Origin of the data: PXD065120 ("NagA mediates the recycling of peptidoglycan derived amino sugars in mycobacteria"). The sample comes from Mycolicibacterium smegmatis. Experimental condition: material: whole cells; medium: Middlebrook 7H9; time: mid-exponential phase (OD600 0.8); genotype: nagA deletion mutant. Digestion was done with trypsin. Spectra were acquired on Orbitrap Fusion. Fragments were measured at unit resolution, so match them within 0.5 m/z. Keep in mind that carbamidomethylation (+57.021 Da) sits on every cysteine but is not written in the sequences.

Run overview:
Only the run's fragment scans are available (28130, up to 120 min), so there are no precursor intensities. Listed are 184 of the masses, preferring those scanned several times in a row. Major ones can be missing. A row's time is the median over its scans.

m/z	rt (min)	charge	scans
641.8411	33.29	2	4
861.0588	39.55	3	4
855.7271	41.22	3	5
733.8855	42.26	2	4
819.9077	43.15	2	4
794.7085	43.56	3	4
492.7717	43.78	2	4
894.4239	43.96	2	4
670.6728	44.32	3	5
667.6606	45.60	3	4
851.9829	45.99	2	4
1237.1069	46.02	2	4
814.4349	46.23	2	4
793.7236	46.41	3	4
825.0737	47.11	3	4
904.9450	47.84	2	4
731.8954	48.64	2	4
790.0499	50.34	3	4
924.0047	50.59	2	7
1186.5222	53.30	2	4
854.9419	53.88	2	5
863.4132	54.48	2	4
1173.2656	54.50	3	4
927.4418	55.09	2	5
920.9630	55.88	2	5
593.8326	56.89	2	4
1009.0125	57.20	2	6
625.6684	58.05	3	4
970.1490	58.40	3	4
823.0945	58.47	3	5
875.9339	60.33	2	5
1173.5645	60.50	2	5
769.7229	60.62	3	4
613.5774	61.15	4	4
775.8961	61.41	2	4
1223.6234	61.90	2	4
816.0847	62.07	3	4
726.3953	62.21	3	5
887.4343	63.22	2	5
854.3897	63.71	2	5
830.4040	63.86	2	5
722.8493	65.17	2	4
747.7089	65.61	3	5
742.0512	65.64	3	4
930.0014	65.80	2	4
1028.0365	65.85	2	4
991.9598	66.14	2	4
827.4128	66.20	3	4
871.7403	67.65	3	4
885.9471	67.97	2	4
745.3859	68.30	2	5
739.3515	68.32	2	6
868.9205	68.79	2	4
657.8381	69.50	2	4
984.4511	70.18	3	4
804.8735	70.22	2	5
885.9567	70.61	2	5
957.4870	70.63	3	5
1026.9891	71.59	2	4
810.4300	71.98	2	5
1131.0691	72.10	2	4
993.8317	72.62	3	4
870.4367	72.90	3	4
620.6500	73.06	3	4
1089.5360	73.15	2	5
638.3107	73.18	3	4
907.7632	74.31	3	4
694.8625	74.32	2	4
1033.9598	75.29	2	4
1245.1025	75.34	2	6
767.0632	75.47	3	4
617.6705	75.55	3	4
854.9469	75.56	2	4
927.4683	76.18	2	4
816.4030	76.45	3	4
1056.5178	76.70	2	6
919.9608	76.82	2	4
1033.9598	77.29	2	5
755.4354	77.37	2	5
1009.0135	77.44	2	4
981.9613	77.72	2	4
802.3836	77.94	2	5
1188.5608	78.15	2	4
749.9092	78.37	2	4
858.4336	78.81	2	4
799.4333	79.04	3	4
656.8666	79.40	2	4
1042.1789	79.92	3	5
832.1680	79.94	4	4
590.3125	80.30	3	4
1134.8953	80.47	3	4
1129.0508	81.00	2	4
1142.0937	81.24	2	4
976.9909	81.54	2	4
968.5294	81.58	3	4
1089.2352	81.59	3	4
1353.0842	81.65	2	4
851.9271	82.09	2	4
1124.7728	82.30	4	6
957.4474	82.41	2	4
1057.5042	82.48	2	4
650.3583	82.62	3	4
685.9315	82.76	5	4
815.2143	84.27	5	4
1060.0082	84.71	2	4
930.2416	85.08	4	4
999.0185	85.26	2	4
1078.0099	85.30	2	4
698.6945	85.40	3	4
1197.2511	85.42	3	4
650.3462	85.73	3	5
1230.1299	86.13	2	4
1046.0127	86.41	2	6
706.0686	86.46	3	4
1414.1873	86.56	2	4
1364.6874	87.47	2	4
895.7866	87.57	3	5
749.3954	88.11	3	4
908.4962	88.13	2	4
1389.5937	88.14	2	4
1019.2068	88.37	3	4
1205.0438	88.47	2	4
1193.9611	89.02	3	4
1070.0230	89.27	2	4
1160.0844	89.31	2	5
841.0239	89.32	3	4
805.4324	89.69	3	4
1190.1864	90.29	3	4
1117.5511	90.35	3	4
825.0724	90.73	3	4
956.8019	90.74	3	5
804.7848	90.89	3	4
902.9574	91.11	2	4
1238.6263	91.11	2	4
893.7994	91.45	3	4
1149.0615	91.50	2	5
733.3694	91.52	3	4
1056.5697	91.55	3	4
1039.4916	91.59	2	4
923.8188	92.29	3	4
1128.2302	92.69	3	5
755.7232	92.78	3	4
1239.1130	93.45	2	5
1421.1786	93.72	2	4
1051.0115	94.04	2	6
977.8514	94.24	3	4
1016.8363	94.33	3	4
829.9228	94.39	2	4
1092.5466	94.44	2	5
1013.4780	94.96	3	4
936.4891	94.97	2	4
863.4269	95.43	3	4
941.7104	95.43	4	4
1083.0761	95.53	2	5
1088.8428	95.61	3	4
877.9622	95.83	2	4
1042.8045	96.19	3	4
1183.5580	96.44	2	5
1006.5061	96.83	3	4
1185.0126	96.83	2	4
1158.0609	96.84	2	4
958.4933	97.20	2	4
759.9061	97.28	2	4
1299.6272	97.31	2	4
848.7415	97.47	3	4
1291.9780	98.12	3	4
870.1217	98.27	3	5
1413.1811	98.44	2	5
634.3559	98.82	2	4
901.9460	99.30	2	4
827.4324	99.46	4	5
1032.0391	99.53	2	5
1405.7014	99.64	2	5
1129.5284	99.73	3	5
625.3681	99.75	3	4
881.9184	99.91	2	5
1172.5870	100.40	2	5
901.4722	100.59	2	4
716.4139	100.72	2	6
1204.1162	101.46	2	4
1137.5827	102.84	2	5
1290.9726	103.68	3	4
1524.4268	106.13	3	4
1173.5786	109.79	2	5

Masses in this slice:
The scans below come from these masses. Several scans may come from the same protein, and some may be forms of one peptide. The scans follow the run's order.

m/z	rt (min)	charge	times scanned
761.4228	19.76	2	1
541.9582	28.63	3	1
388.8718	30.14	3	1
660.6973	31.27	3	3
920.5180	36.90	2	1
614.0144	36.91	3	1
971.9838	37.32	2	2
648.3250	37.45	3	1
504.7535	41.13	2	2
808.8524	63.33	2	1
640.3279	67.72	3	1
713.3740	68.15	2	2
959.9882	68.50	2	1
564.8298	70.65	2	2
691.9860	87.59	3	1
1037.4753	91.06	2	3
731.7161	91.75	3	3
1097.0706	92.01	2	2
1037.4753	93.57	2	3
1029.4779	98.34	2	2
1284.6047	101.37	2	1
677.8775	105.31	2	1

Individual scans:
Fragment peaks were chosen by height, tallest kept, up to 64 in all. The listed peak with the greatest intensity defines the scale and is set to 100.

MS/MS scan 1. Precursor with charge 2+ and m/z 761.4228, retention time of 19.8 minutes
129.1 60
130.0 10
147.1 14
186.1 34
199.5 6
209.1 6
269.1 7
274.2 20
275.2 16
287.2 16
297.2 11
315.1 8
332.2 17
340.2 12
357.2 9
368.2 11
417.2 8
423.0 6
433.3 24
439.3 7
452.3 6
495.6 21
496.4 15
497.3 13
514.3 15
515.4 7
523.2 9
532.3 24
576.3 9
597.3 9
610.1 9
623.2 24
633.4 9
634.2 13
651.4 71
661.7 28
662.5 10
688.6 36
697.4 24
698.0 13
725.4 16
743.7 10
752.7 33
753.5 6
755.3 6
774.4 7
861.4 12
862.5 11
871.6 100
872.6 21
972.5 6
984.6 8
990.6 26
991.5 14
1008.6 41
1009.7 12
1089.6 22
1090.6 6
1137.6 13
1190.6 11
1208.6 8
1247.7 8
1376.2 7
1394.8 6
Peaks accounted for: 147.1 = y1; 275.2 = y2; 332.2 = y3; 433.3 = y4; 532.3 = y5; 774.4 = y7; 871.6 = y8; 1008.6 = y9; 1137.6 = y10; 1208.6 = y11; 697.4 = y13++; 514.3 = b5; 651.4 = b6; 861.4 = b8; 1089.6 = b10; 1190.6 = b11; 1247.7 = b12; 129.1 = y1-H2O; 315.1 = y3-NH3; 297.2 = b3-NH3; 368.2 = b4-NH3; 633.4 = b6-H2O; 634.2 = b6-NH3; 972.5 = b9-H2O; 357.2 = a4; 623.2 = a6; 688.6 = b13++ or y13-H2O++; 990.6 = b9 or y9-H2O; 752.7 = precursor-H2O++; 872.6 = y8 13C; 1009.7 = y9 13C; 1090.6 = b10 13C
Leading candidate: KANAEHPIEVTGKK 99%
Source protein: Ketol-acid reductoisomerase (NADP(+)) (ilvC, A0QUX8)

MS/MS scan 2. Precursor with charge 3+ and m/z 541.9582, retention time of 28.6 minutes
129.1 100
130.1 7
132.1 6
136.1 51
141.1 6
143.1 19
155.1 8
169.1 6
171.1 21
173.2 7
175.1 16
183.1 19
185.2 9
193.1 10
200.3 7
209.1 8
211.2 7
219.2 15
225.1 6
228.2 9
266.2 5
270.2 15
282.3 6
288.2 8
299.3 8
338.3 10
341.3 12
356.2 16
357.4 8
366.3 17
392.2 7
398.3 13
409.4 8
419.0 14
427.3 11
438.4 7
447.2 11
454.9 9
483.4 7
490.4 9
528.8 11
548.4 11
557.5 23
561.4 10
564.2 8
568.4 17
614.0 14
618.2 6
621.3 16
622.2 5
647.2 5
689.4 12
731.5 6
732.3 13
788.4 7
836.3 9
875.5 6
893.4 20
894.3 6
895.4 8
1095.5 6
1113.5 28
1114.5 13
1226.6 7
Peaks accounted for: 132.1 = y1; 219.2 = y2; 356.2 = y3; 427.3 = y4; 564.2 = y5; 621.3 = y6; 836.3 = y8; 419.0 = y8++; 893.4 = y9; 447.2 = y9++; 528.8 = y10++; 1113.5 = y11; 557.5 = y11++; 1226.6 = y12; 614.0 = y12++; 228.2 = b2; 299.3 = b3; 398.3 = b4; 568.4 = b6; 731.5 = b7; 788.4 = b8; 875.5 = b9; 338.3 = y3-H2O; 732.3 = y7-NH3; 1095.5 = y11-H2O; 548.4 = y11-H2O++; 211.2 = b2-NH3; 483.4 = a5; 136.1 = immonium Y; 622.2 = y6 13C; 894.3 = y9 13C; 1114.5 = y11 13C
Leading candidate: KVAVIGYGSQGHAHSL 99%
Source protein: Ketol-acid reductoisomerase (NADP(+)) (ilvC, A0QUX8)

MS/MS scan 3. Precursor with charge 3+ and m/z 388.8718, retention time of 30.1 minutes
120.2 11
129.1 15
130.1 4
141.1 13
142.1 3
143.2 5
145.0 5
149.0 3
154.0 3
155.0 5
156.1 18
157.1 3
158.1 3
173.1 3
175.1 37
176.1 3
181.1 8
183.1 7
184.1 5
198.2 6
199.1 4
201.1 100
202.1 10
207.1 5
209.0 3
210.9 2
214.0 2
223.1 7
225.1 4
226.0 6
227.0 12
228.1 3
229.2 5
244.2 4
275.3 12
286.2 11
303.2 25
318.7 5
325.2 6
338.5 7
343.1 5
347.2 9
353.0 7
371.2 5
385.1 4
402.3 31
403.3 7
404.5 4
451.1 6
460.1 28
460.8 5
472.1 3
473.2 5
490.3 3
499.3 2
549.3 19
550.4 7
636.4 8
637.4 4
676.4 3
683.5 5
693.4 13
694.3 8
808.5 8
Peaks accounted for: 175.1 = y1; 303.2 = y2; 402.3 = y3; 549.3 = y4; 275.3 = y4++; 636.4 = y5; 693.4 = y6; 347.2 = y6++; 808.5 = y7; 229.2 = b2; 472.1 = b4; 158.1 = y1-NH3; 286.2 = y2-NH3; 201.1 = a2; 120.2 = immonium F; 403.3 = y3 13C; 550.4 = y4 13C
Leading candidate: DIQDGSFVKR 99%
Source protein: Ketol-acid reductoisomerase (NADP(+)) (ilvC, A0QUX8)

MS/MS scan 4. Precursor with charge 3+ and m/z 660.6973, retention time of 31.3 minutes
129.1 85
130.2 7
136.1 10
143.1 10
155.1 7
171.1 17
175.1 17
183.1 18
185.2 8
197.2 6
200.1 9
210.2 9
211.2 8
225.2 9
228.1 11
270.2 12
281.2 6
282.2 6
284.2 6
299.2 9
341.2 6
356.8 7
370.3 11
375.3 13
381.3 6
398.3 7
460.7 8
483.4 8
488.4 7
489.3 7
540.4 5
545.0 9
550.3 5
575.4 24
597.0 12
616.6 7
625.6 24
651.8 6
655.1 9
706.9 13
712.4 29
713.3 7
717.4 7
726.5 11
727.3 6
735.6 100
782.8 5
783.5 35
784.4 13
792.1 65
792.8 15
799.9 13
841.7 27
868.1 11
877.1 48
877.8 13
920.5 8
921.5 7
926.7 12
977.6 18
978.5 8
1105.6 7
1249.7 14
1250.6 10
Compared with scan 2, this peptide measures about 356.22 Da heavier. The peaks in common include scan 2's b2, b3 and b4. Moved by the same mass: scan 2's y1 to 488.4 (y4 here), y2 to 575.4 (y5 here), y3 to 712.4 (y6 here), y4 to 783.5 (y7 here), y5 to 920.5 (y8 here).
Peaks accounted for: 175.1 = y1; 375.3 = y3; 488.4 = y4; 575.4 = y5; 712.4 = y6; 356.8 = y6++; 783.5 = y7; 920.5 = y8; 460.7 = y8++; 977.6 = y9; 489.3 = y9++; 1105.6 = y10; 597.0 = y11++; 1249.7 = y12; 625.6 = y12++; 706.9 = y13++; 735.6 = y14++; 792.1 = y15++; 841.7 = y16++; 877.1 = y17++; 926.7 = y18++; 228.1 = b2; 299.2 = b3; 398.3 = b4; 270.2 = y2-H2O; 726.5 = y14-H2O++; 868.1 = y17-H2O++; 210.2 = b2-H2O; 281.2 = b3-H2O; 282.2 = b3-NH3; 381.3 = b4-NH3; 550.3 = b6-H2O; 370.3 = a4; 483.4 = a5; 540.4 = a6; 200.1 = a2 or b4++; 655.1 = precursor-H2O+++; 136.1 = immonium Y; 713.3 = y6 13C; 784.4 = y7 13C; 978.5 = y9 13C; 1250.6 = y12 13C
Leading candidate: KVAVIGYGSQGHAHSLSLR 99%
Source protein: Ketol-acid reductoisomerase (NADP(+)) (ilvC, A0QUX8)

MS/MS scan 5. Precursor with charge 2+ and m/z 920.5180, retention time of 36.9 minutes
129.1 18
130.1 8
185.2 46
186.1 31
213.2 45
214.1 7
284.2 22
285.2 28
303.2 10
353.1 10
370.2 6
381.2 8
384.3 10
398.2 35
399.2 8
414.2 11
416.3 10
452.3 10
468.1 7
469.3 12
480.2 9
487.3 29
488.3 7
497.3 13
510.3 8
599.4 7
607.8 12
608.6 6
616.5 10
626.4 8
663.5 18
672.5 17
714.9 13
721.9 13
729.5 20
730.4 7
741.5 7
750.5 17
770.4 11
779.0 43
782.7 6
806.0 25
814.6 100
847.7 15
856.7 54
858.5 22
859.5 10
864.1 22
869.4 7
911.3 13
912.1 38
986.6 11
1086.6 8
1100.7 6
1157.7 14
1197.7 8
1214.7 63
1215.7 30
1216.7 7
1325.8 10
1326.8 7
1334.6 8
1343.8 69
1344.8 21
Peaks accounted for: 303.2 = y2; 416.3 = y3; 487.3 = y4; 616.5 = y5; 729.5 = y6; 858.5 = y7; 986.6 = y8; 1100.7 = y9; 1157.7 = y10; 1214.7 = y11; 607.8 = y11++; 1343.8 = y12; 672.5 = y12++; 721.9 = y13++; 779.0 = y14++; 814.6 = y15++; 864.1 = y16++; 213.2 = b2; 284.2 = b3; 398.2 = b4; 497.3 = b5; 626.4 = b6; 847.7 = b16++; 129.1 = y1-H2O; 285.2 = y2-H2O; 1197.7 = y11-NH3; 663.5 = y12-H2O++; 381.2 = b4-NH3; 480.2 = b5-NH3; 185.2 = a2; 370.2 = a4; 469.3 = a5; 1325.8 = y12-H2O or a13; 399.2 = b4 13C; 488.3 = y4 13C; 730.4 = y6 13C; 859.5 = y7 13C; 1215.7 = y11 13C; 1344.8 = y12 13C
Leading candidate: LVANVEGGNKELEALRK 99%
Source protein: Ketol-acid reductoisomerase (NADP(+)) (ilvC, A0QUX8)

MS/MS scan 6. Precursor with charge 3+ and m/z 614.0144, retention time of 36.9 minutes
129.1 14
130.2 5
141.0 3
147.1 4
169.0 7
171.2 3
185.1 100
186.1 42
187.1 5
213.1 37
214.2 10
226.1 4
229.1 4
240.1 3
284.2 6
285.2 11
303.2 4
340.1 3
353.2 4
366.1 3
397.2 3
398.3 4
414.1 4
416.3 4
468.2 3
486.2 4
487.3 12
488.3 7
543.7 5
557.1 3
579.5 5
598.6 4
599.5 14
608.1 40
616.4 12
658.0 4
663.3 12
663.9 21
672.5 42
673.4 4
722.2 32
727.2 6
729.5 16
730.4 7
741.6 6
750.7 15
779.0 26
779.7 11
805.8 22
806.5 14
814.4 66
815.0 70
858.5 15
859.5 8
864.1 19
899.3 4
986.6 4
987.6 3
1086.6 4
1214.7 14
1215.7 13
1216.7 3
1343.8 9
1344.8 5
Same neutral mass as scan 5, in a different charge state and at about the same time. Shared peaks include scan 5's y8, y11, y12, y12++, y13++, y14++, y15++ and y16++.
Peaks accounted for: 147.1 = y1; 303.2 = y2; 416.3 = y3; 487.3 = y4; 616.4 = y5; 729.5 = y6; 858.5 = y7; 986.6 = y8; 579.5 = y10++; 1214.7 = y11; 1343.8 = y12; 672.5 = y12++; 722.2 = y13++; 779.0 = y14++; 814.4 = y15++; 864.1 = y16++; 213.1 = b2; 284.2 = b3; 129.1 = y1-H2O; 285.2 = y2-H2O; 663.3 = y12-H2O++; 185.1 = a2; 730.4 = y6 13C; 859.5 = y7 13C; 987.6 = y8 13C; 1215.7 = y11 13C; 1344.8 = y12 13C
Leading candidate: LVANVEGGNKELEALRK 99%
Source protein: Ketol-acid reductoisomerase (NADP(+)) (ilvC, A0QUX8)

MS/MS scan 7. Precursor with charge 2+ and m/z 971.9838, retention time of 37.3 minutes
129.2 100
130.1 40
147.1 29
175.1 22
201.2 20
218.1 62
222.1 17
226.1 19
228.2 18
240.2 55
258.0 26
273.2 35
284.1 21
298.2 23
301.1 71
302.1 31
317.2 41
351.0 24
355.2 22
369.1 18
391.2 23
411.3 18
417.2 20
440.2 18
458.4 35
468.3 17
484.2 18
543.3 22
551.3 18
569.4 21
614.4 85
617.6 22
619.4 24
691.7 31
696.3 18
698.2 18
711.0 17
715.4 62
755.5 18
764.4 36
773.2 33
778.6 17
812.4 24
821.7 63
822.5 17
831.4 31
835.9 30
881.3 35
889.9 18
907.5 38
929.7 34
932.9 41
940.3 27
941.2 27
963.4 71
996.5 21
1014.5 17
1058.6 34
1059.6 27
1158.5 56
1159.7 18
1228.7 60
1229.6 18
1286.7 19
Peaks accounted for: 147.1 = y1; 218.1 = y2; 317.2 = y3; 614.4 = y6; 1058.6 = y10; 1228.7 = y12; 907.5 = y17++; 258.0 = b2; 458.4 = b4; 1014.5 = b9; 129.2 = y1-H2O; 201.2 = y2-NH3; 812.4 = y8-H2O; 240.2 = b2-H2O; 440.2 = b4-H2O; 569.4 = b5-H2O; 996.5 = b9-H2O; 301.1 = a3; 715.4 = y7 or b6; 963.4 = precursor-H2O++; 1059.6 = y10 13C; 1229.6 = y12 13C
Leading candidate: EKAEEQGLEVDTPAEVAK 99%
Source protein: Ketol-acid reductoisomerase (NADP(+)) (ilvC, A0QUX8)

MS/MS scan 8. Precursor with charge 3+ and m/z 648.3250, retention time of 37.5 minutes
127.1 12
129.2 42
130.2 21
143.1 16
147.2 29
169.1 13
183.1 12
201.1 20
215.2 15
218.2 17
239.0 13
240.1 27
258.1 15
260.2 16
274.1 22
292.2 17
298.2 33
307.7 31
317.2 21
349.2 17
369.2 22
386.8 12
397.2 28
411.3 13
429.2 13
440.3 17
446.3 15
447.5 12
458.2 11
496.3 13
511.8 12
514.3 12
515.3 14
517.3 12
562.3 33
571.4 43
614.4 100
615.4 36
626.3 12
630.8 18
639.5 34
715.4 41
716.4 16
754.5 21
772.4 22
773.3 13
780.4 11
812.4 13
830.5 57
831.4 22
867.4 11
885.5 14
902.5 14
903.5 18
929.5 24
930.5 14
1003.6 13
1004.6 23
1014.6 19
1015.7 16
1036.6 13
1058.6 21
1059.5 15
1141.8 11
Same neutral mass as scan 7, in a different charge state and at about the same time. The peaks in common include that scan's b2, b4, b9, y1, y2, y3, y6 and y10.
Peaks accounted for: 147.2 = y1; 218.2 = y2; 317.2 = y3; 446.3 = y4; 517.3 = y5; 614.4 = y6; 307.7 = y6++; 830.5 = y8; 929.5 = y9; 1058.6 = y10; 258.1 = b2; 458.2 = b4; 772.4 = b7; 386.8 = b7++; 885.5 = b8; 1014.6 = b9; 129.2 = y1-H2O; 812.4 = y8-H2O; 240.1 = b2-H2O; 440.3 = b4-H2O; 867.4 = b8-H2O; 715.4 = b6 or y7; 615.4 = y6 13C; 773.3 = b7 13C; 831.4 = y8 13C; 930.5 = y9 13C; 1059.5 = y10 13C
Leading candidate: EKAEEQGLEVDTPAEVAK 99%
Source protein: Ketol-acid reductoisomerase (NADP(+)) (ilvC, A0QUX8)

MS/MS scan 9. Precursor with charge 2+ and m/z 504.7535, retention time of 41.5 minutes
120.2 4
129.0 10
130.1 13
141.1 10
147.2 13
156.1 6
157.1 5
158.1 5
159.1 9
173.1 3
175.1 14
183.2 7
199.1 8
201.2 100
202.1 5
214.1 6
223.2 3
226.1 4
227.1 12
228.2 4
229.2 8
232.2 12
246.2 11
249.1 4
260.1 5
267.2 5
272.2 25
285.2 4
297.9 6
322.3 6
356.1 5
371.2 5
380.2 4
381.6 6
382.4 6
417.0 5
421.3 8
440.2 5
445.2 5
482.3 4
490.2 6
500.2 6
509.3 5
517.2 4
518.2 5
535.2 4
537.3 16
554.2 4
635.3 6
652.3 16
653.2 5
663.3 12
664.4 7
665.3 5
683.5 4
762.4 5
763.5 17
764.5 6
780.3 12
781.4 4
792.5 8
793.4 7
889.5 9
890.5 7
Relative to scan 3, the neutral mass is about 156.10 Da lighter. Moved by the same mass: scan 3's y2 to 147.2 (y1 here), y3 to 246.2 (y2 here), y6 to 537.3 (y5 here), y7 to 652.3 (y6 here).
Peaks accounted for: 147.2 = y1; 246.2 = y2; 537.3 = y5; 652.3 = y6; 780.3 = y7; 763.5 = b7; 130.1 = y1-NH3; 635.3 = y6-NH3; 762.4 = y7-H2O; 201.2 = a2; 229.2 = b2 or y2-NH3; 120.2 = immonium F; 653.2 = y6 13C; 764.5 = b7 13C; 781.4 = y7 13C
Leading candidate: DIQDGSFVK 99%
Source protein: Ketol-acid reductoisomerase (NADP(+)) (ilvC, A0QUX8)

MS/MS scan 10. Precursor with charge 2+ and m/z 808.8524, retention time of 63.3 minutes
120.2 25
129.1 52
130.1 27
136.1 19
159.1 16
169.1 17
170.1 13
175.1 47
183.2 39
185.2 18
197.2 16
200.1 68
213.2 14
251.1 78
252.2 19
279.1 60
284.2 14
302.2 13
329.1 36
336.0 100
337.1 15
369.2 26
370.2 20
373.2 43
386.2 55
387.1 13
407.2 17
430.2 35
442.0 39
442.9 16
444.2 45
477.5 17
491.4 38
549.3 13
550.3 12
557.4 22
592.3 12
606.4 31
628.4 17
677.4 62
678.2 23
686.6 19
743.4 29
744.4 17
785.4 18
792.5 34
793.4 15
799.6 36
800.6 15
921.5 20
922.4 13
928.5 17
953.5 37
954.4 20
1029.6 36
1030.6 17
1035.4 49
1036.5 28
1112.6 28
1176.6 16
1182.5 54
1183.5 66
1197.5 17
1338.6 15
Peaks accounted for: 175.1 = y1; 386.2 = y3; 549.3 = y4; 606.4 = y5; 677.4 = y6; 792.5 = y7; 921.5 = y8; 1035.4 = y9; 1182.5 = y10; 592.3 = y10++; 1338.6 = y12; 279.1 = b2; 336.0 = b3; 369.2 = y3-NH3; 251.1 = a2; 407.2 = a4; 799.6 = precursor-H2O++; 120.2 = immonium F; 136.1 = immonium Y; 387.1 = y3 13C; 793.4 = y7 13C; 1036.5 = y9 13C
Leading candidate: DYGVFNEDAGYPNR 99%
Source protein: Alkyl hydroperoxide reductase E (MSMEG_4320, A0R0A7)

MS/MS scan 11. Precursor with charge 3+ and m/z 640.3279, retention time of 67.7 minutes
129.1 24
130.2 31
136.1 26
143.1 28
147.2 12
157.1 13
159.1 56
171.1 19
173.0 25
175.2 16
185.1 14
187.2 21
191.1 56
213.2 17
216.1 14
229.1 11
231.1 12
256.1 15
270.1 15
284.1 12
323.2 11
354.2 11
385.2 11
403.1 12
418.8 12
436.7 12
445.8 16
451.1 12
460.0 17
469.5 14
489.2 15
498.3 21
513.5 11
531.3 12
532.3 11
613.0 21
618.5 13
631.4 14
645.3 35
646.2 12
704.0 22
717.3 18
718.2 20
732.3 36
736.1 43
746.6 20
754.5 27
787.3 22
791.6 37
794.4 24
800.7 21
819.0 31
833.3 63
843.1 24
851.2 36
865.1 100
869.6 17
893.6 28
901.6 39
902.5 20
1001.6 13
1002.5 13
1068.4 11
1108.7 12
Peaks accounted for: 191.1 = y2; 631.4 = y6; 787.3 = y7; 1001.6 = y9; 270.1 = b2; 385.2 = b3; 498.3 = b4; 645.3 = b5; 323.2 = b5++; 732.3 = b6; 800.7 = b13++; 865.1 = b14++; 173.0 = y2-H2O; 403.1 = y4-H2O; 791.6 = b13-H2O++; 159.1 = immonium W; 646.2 = b5 13C
Leading candidate: LRDLM(+15.99)SWVDRPITETA 99%
Source protein: Ketol-acid reductoisomerase (NADP(+)) (ilvC, A0QUX8)

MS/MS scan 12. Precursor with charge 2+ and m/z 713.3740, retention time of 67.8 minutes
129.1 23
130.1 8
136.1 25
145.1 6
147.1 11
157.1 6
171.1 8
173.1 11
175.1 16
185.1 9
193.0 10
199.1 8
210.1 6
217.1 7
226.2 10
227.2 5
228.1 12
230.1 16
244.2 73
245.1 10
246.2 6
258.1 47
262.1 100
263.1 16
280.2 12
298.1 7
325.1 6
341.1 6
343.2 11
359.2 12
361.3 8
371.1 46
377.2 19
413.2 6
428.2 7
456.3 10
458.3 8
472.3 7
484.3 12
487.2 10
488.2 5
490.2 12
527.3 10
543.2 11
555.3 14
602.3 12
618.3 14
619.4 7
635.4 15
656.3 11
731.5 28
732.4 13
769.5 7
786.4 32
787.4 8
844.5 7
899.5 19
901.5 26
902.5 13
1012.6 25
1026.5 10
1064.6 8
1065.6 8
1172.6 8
Peaks accounted for: 147.1 = y1; 244.2 = y2; 359.2 = y3; 487.2 = y4; 602.3 = y5; 786.4 = y7; 899.5 = y8; 1012.6 = y9; 1172.6 = y10; 635.4 = y11++; 157.1 = b2; 527.3 = b5; 341.1 = y3-H2O; 769.5 = y7-NH3; 129.1 = a2 or y1-H2O; 226.2 = a3 or y2-H2O; 787.4 = y7 13C
Leading candidate: GVPCLIAIDQDPK 99%
Source protein: Ketol-acid reductoisomerase (NADP(+)) (ilvC, A0QUX8)

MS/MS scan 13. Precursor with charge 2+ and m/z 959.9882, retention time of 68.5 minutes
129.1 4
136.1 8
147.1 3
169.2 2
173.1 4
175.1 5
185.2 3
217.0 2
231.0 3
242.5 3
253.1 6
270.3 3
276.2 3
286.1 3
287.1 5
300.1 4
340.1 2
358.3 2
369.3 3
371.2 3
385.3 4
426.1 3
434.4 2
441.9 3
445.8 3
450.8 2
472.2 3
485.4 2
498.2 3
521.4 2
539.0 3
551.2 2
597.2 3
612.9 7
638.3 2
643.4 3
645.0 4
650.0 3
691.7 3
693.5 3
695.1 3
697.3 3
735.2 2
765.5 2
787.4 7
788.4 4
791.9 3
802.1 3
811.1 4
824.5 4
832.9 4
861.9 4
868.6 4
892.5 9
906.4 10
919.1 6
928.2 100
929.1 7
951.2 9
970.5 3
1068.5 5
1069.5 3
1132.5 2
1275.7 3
The same neutral mass as scan 11, at another charge. Recurring here: that scan's b2, b3, b4 and y7.
Peaks accounted for: 787.4 = y7; 270.3 = b2; 385.3 = b3; 498.2 = b4; 1132.5 = b9; 173.1 = y2-H2O; 253.1 = b2-NH3; 906.4 = b15-H2O++; 951.2 = precursor-H2O++; 788.4 = y7 13C
Leading candidate: LRDLM(+15.99)SWVDRPITETA 90%
Source protein: Ketol-acid reductoisomerase (NADP(+)) (ilvC, A0QUX8)

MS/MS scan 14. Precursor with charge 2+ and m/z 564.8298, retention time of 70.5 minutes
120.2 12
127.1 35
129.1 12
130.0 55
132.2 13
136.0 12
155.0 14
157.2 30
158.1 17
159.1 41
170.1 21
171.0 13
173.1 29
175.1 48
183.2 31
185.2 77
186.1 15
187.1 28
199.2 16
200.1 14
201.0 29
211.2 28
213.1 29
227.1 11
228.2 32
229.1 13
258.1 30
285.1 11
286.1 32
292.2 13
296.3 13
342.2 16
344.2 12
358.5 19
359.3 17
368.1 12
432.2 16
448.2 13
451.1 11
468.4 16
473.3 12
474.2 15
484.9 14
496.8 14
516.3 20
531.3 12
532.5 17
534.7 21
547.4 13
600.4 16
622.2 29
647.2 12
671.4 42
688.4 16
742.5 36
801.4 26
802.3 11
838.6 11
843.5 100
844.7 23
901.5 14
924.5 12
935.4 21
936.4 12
Peaks accounted for: 175.1 = y1; 359.3 = y3; 600.4 = y5; 671.4 = y6; 742.5 = y7; 843.5 = y8; 286.1 = b2; 342.2 = y3-NH3; 258.1 = a2; 159.1 = immonium W; 844.7 = y8 13C
Leading candidate: VWTAALQALR 98%
Source protein: Alkyl hydroperoxide reductase E (MSMEG_4320, A0R0A7)

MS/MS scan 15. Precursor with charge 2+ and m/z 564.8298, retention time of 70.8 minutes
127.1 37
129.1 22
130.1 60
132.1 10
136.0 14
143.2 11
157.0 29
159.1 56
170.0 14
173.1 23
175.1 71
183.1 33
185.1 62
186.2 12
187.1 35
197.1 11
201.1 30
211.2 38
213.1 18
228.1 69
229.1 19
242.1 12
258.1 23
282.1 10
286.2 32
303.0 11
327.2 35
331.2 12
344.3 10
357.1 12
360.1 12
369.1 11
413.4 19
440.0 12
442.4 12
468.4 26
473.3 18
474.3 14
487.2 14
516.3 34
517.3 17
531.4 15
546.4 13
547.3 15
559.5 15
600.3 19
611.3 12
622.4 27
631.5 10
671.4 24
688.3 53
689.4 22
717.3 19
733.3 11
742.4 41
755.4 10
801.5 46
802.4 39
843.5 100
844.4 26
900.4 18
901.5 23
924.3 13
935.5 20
The same precursor as scan 14 and at about the same time. Recurring here: that scan's b2, y1, y5, y6, y7 and y8.
Peaks accounted for: 175.1 = y1; 487.2 = y4; 600.3 = y5; 671.4 = y6; 742.4 = y7; 843.5 = y8; 286.2 = b2; 157.0 = y1-H2O; 258.1 = a2; 159.1 = immonium W; 844.4 = y8 13C
Leading candidate: VWTAALQALR 99%
Source protein: Alkyl hydroperoxide reductase E (MSMEG_4320, A0R0A7)

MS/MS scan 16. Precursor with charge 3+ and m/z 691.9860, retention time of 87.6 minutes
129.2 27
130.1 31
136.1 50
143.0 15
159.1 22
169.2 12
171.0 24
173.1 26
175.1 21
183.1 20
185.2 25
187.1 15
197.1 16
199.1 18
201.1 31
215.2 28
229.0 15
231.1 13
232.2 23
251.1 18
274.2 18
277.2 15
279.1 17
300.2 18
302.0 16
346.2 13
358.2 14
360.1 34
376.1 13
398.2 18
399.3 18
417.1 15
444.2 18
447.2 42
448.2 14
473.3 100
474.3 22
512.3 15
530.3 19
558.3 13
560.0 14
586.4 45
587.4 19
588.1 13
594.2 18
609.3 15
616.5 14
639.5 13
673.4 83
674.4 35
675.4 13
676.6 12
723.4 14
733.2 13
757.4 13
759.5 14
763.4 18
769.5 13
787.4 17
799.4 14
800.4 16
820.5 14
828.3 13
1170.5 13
Peaks accounted for: 175.1 = y1; 232.2 = y2; 360.1 = y3; 473.3 = y4; 586.4 = y5; 673.4 = y6; 300.2 = b3; 447.2 = b4; 594.2 = b5; 757.4 = b6; 769.5 = y7-NH3; 143.0 = a2; 136.1 = immonium Y; 448.2 = b4 13C; 474.3 = y4 13C; 674.4 = y6 13C
Leading candidate: AVEM(+15.99)FYDDDADLSIIQGR 99%
Source protein: Ketol-acid reductoisomerase (NADP(+)) (ilvC, A0QUX8)

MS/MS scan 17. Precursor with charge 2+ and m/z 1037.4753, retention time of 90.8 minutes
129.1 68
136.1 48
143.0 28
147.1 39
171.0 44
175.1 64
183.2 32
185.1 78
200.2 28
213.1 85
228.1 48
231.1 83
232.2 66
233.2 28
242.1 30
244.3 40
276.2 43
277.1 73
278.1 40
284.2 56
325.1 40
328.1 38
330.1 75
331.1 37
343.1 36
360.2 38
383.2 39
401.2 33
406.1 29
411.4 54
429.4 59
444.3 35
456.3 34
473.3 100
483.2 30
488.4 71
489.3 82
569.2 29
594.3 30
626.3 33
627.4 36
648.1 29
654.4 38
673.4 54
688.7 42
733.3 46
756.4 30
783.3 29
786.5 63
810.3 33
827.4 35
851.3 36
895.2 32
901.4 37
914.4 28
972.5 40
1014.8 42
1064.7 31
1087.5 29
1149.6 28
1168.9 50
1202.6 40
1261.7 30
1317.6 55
The same neutral mass as scan 16, in a different charge state, but 3 min later. Recurring here: scan 16's b5, y1, y2, y3, y4 and y6.
Peaks accounted for: 175.1 = y1; 232.2 = y2; 360.2 = y3; 473.3 = y4; 673.4 = y6; 786.5 = y7; 901.4 = y8; 972.5 = y9; 1087.5 = y10; 1202.6 = y11; 1317.6 = y12; 171.0 = b2; 594.3 = b5; 569.2 = y5-NH3; 143.0 = a2; 136.1 = immonium Y
Leading candidate: AVEM(+15.99)FYDDDADLSIIQGR 99%
Source protein: Ketol-acid reductoisomerase (NADP(+)) (ilvC, A0QUX8)

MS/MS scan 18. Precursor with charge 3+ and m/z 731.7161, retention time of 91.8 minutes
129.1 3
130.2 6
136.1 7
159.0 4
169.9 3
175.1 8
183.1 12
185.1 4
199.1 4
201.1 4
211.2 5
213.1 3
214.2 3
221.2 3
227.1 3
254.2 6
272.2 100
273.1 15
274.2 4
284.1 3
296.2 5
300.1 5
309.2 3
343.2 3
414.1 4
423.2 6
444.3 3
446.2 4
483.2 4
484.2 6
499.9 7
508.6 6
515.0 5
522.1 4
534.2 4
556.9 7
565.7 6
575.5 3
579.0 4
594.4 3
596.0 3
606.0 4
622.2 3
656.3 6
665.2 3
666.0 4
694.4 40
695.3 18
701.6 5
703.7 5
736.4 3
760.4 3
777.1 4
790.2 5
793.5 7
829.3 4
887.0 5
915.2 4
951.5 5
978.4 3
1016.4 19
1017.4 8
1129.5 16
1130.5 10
Peaks accounted for: 175.1 = y1; 272.2 = y2; 484.2 = y4; 694.4 = y6; 793.5 = y7; 951.5 = y9; 199.1 = b2; 483.2 = b4; 1016.4 = b9; 1129.5 = b10; 254.2 = y2-H2O; 136.1 = immonium Y; 695.3 = y6 13C; 1017.4 = b9 13C; 1130.5 = b10 13C
Leading candidate: TPFHPYSDALLSAVPIPDPR 99%
Source protein: Oligopeptide transport ATP-binding protein AppF (MSMEG_0639, A0QQ61)

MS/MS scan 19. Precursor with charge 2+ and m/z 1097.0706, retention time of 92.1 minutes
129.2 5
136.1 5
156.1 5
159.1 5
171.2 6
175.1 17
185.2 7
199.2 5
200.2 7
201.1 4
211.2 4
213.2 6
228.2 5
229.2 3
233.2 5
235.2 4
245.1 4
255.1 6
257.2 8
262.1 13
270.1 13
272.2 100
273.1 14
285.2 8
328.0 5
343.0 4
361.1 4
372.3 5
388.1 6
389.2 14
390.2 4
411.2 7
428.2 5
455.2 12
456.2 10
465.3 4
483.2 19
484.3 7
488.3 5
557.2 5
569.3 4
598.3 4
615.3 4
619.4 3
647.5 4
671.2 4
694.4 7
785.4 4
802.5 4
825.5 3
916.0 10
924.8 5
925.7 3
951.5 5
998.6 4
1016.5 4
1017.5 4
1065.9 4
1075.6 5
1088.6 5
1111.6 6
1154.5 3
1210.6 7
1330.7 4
Same neutral mass as scan 18, at another charge and at about the same time. The peaks in common include scan 18's b2, b4, b9, y1, y2, y4, y6 and y9.
Peaks accounted for: 175.1 = y1; 272.2 = y2; 484.3 = y4; 694.4 = y6; 951.5 = y9; 199.2 = b2; 483.2 = b4; 1016.5 = b9; 255.1 = y2-NH3; 465.3 = b4-H2O; 1111.6 = b10-H2O; 171.2 = a2; 455.2 = a4; 802.5 = a7; 916.0 = y17-H2O++ or y17-NH3++; 136.1 = immonium Y
Leading candidate: TPFHPYSDALLSAVPIPDPR 90%
Source protein: Oligopeptide transport ATP-binding protein AppF (MSMEG_0639, A0QQ61)

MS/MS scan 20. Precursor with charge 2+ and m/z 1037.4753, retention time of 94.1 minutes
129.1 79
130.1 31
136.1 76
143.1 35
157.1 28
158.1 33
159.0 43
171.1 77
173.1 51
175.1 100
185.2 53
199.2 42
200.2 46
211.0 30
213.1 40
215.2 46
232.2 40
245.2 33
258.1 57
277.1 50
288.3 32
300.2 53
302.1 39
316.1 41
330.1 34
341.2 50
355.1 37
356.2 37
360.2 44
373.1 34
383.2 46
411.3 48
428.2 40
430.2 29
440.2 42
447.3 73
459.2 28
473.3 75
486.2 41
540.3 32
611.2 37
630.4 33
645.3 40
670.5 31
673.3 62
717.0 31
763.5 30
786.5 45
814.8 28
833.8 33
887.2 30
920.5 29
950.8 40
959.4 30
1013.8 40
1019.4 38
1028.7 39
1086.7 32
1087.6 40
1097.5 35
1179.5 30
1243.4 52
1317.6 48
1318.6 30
The same precursor as scan 17, but 3 min later. Recurring here: that scan's y1, y2, y3, y4, y6, y7, y10 and y12.
Peaks accounted for: 175.1 = y1; 232.2 = y2; 360.2 = y3; 473.3 = y4; 673.3 = y6; 786.5 = y7; 1087.6 = y10; 1317.6 = y12; 814.8 = y14++; 171.1 = b2; 300.2 = b3; 447.3 = b4; 157.1 = y1-H2O; 430.2 = b4-NH3; 143.1 = a2; 1028.7 = precursor-H2O++; 136.1 = immonium Y; 1318.6 = y12 13C
Leading candidate: AVEM(+15.99)FYDDDADLSIIQGR 99%
Source protein: Ketol-acid reductoisomerase (NADP(+)) (ilvC, A0QUX8)

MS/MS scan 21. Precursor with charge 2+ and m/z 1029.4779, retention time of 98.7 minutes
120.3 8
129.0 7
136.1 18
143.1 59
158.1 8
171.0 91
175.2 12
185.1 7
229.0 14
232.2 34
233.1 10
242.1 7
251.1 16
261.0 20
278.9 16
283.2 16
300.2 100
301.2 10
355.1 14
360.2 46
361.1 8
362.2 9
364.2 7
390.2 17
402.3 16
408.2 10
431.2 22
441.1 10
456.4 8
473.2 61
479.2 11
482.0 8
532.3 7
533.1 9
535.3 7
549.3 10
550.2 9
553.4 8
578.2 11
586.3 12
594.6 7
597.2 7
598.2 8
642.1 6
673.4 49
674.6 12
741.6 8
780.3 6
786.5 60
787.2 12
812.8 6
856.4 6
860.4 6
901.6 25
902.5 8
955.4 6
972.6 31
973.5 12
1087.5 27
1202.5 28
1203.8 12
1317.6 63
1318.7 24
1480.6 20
Relative to scan 17, the neutral mass is about 15.99 Da lighter. The peaks in common include scan 17's y4, y6, y7, y8, y9, y10, y11 and y12. Moved by the same mass: that scan's b5 to 578.2.
Peaks accounted for: 175.2 = y1; 232.2 = y2; 360.2 = y3; 473.2 = y4; 586.3 = y5; 673.4 = y6; 786.5 = y7; 901.6 = y8; 972.6 = y9; 1087.5 = y10; 1202.5 = y11; 1317.6 = y12; 1480.6 = y13; 171.0 = b2; 300.2 = b3; 431.2 = b4; 578.2 = b5; 856.4 = b7; 158.1 = y1-NH3; 456.4 = y4-NH3; 955.4 = y9-NH3; 535.3 = y10-H2O++; 143.1 = a2; 136.1 = immonium Y; 361.1 = y3 13C; 674.6 = y6 13C; 902.5 = y8 13C; 973.5 = y9 13C; 1318.7 = y12 13C
Leading candidate: AVEMFYDDDADLSIIQGR 99%
Source protein: Ketol-acid reductoisomerase (NADP(+)) (ilvC, A0QUX8)

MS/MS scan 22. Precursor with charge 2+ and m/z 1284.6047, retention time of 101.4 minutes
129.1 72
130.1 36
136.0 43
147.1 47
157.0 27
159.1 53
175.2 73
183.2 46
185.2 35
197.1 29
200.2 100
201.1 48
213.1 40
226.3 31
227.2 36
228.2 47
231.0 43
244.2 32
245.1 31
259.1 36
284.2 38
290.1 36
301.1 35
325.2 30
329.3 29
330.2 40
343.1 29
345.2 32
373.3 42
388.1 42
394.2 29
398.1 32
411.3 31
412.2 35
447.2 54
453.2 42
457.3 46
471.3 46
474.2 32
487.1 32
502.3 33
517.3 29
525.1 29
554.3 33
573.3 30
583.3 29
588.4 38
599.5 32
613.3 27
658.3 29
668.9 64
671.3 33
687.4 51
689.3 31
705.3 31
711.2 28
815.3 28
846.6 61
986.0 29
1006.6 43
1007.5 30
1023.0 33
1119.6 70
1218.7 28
Peaks accounted for: 147.1 = y1; 373.3 = y3; 502.3 = y4; 846.6 = y8; 1006.6 = y9; 1119.6 = y10; 1218.7 = y11; 259.1 = b2; 705.3 = b6; 129.1 = y1-H2O; 343.1 = b3-NH3; 231.0 = a2; 1007.5 = y9 13C
Leading candidate: EETETDLFGEQAVLCGGTEELIK 90%
Source protein: Ketol-acid reductoisomerase (NADP(+)) (ilvC, A0QUX8)

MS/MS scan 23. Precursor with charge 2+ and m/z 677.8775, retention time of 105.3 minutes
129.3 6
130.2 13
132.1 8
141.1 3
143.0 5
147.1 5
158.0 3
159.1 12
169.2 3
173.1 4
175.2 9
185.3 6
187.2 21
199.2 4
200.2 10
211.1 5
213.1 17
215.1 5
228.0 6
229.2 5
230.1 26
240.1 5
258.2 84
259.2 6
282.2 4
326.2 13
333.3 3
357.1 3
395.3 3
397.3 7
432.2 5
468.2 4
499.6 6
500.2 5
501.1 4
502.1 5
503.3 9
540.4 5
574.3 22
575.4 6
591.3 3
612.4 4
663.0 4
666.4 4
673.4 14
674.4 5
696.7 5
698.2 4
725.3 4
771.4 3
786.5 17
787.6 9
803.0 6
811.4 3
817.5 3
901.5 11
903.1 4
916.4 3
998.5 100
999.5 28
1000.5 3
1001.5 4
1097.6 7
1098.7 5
Peaks accounted for: 175.2 = y1; 432.2 = y4; 503.3 = y5; 574.3 = y6; 673.4 = y7; 786.5 = y8; 901.5 = y9; 998.5 = y10; 1097.6 = y11; 258.2 = b2; 357.1 = b3; 215.1 = y2-NH3; 240.1 = b2-H2O; 230.1 = a2; 159.1 = immonium W; 575.4 = y6 13C; 674.4 = y7 13C; 787.6 = y8 13C; 999.5 = y10 13C; 1098.7 = y11 13C
Leading candidate: AWVPDLVAALSGR 99%
Source protein: 8-oxo-dGTP diphosphatase (MSMEG_5148, A0R2K6)

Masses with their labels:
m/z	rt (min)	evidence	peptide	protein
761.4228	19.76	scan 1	KANAEHPIEVTGKK	ilvC
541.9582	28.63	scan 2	KVAVIGYGSQGHAHSL	ilvC
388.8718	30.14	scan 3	DIQDGSFVKR	ilvC
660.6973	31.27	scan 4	KVAVIGYGSQGHAHSLSLR	ilvC
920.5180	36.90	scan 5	LVANVEGGNKELEALRK	ilvC
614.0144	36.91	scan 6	LVANVEGGNKELEALRK	ilvC
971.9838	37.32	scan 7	EKAEEQGLEVDTPAEVAK	ilvC
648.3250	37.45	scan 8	EKAEEQGLEVDTPAEVAK	ilvC
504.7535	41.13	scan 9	DIQDGSFVK	ilvC
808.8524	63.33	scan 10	DYGVFNEDAGYPNR	Alkyl hydroperoxide reductase E (A0R0A7)
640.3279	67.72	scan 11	LRDLM(+15.99)SWVDRPITETA	ilvC
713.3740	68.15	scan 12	GVPCLIAIDQDPK	ilvC
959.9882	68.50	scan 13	LRDLM(+15.99)SWVDRPITETA	ilvC
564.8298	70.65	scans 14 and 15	VWTAALQALR	Alkyl hydroperoxide reductase E (A0R0A7)
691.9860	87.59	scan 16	AVEM(+15.99)FYDDDADLSIIQGR	ilvC
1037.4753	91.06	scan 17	AVEM(+15.99)FYDDDADLSIIQGR	ilvC
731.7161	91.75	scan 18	TPFHPYSDALLSAVPIPDPR	Oligopeptide transport ATP-binding protein AppF (A0QQ61)
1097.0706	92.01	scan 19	TPFHPYSDALLSAVPIPDPR	Oligopeptide transport ATP-binding protein AppF (A0QQ61)
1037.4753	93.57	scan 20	AVEM(+15.99)FYDDDADLSIIQGR	ilvC
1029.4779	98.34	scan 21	AVEMFYDDDADLSIIQGR	ilvC
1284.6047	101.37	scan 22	EETETDLFGEQAVLCGGTEELIK	ilvC
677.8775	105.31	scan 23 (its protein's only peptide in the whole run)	AWVPDLVAALSGR	8-oxo-dGTP diphosphatase (A0R2K6) (rests on one peptide)

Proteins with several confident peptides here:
- Scans 1, 2, 3, 4, 5, 6, 7, 8, 9, 11, 12, 13, 16, 17, 20, 21 and 22: 11 peptides of Ketol-acid reductoisomerase (NADP(+)) (ilvC, A0QUX8). These scans cover residues 2-38, 56-73, 147-159, 187-209 and 282-337 of its 337 residues.
- Scans 10, 14 and 15: 2 peptides of Alkyl hydroperoxide reductase E (MSMEG_4320, A0R0A7). These scans cover residues 106-119 and 146-155 of its 156 residues.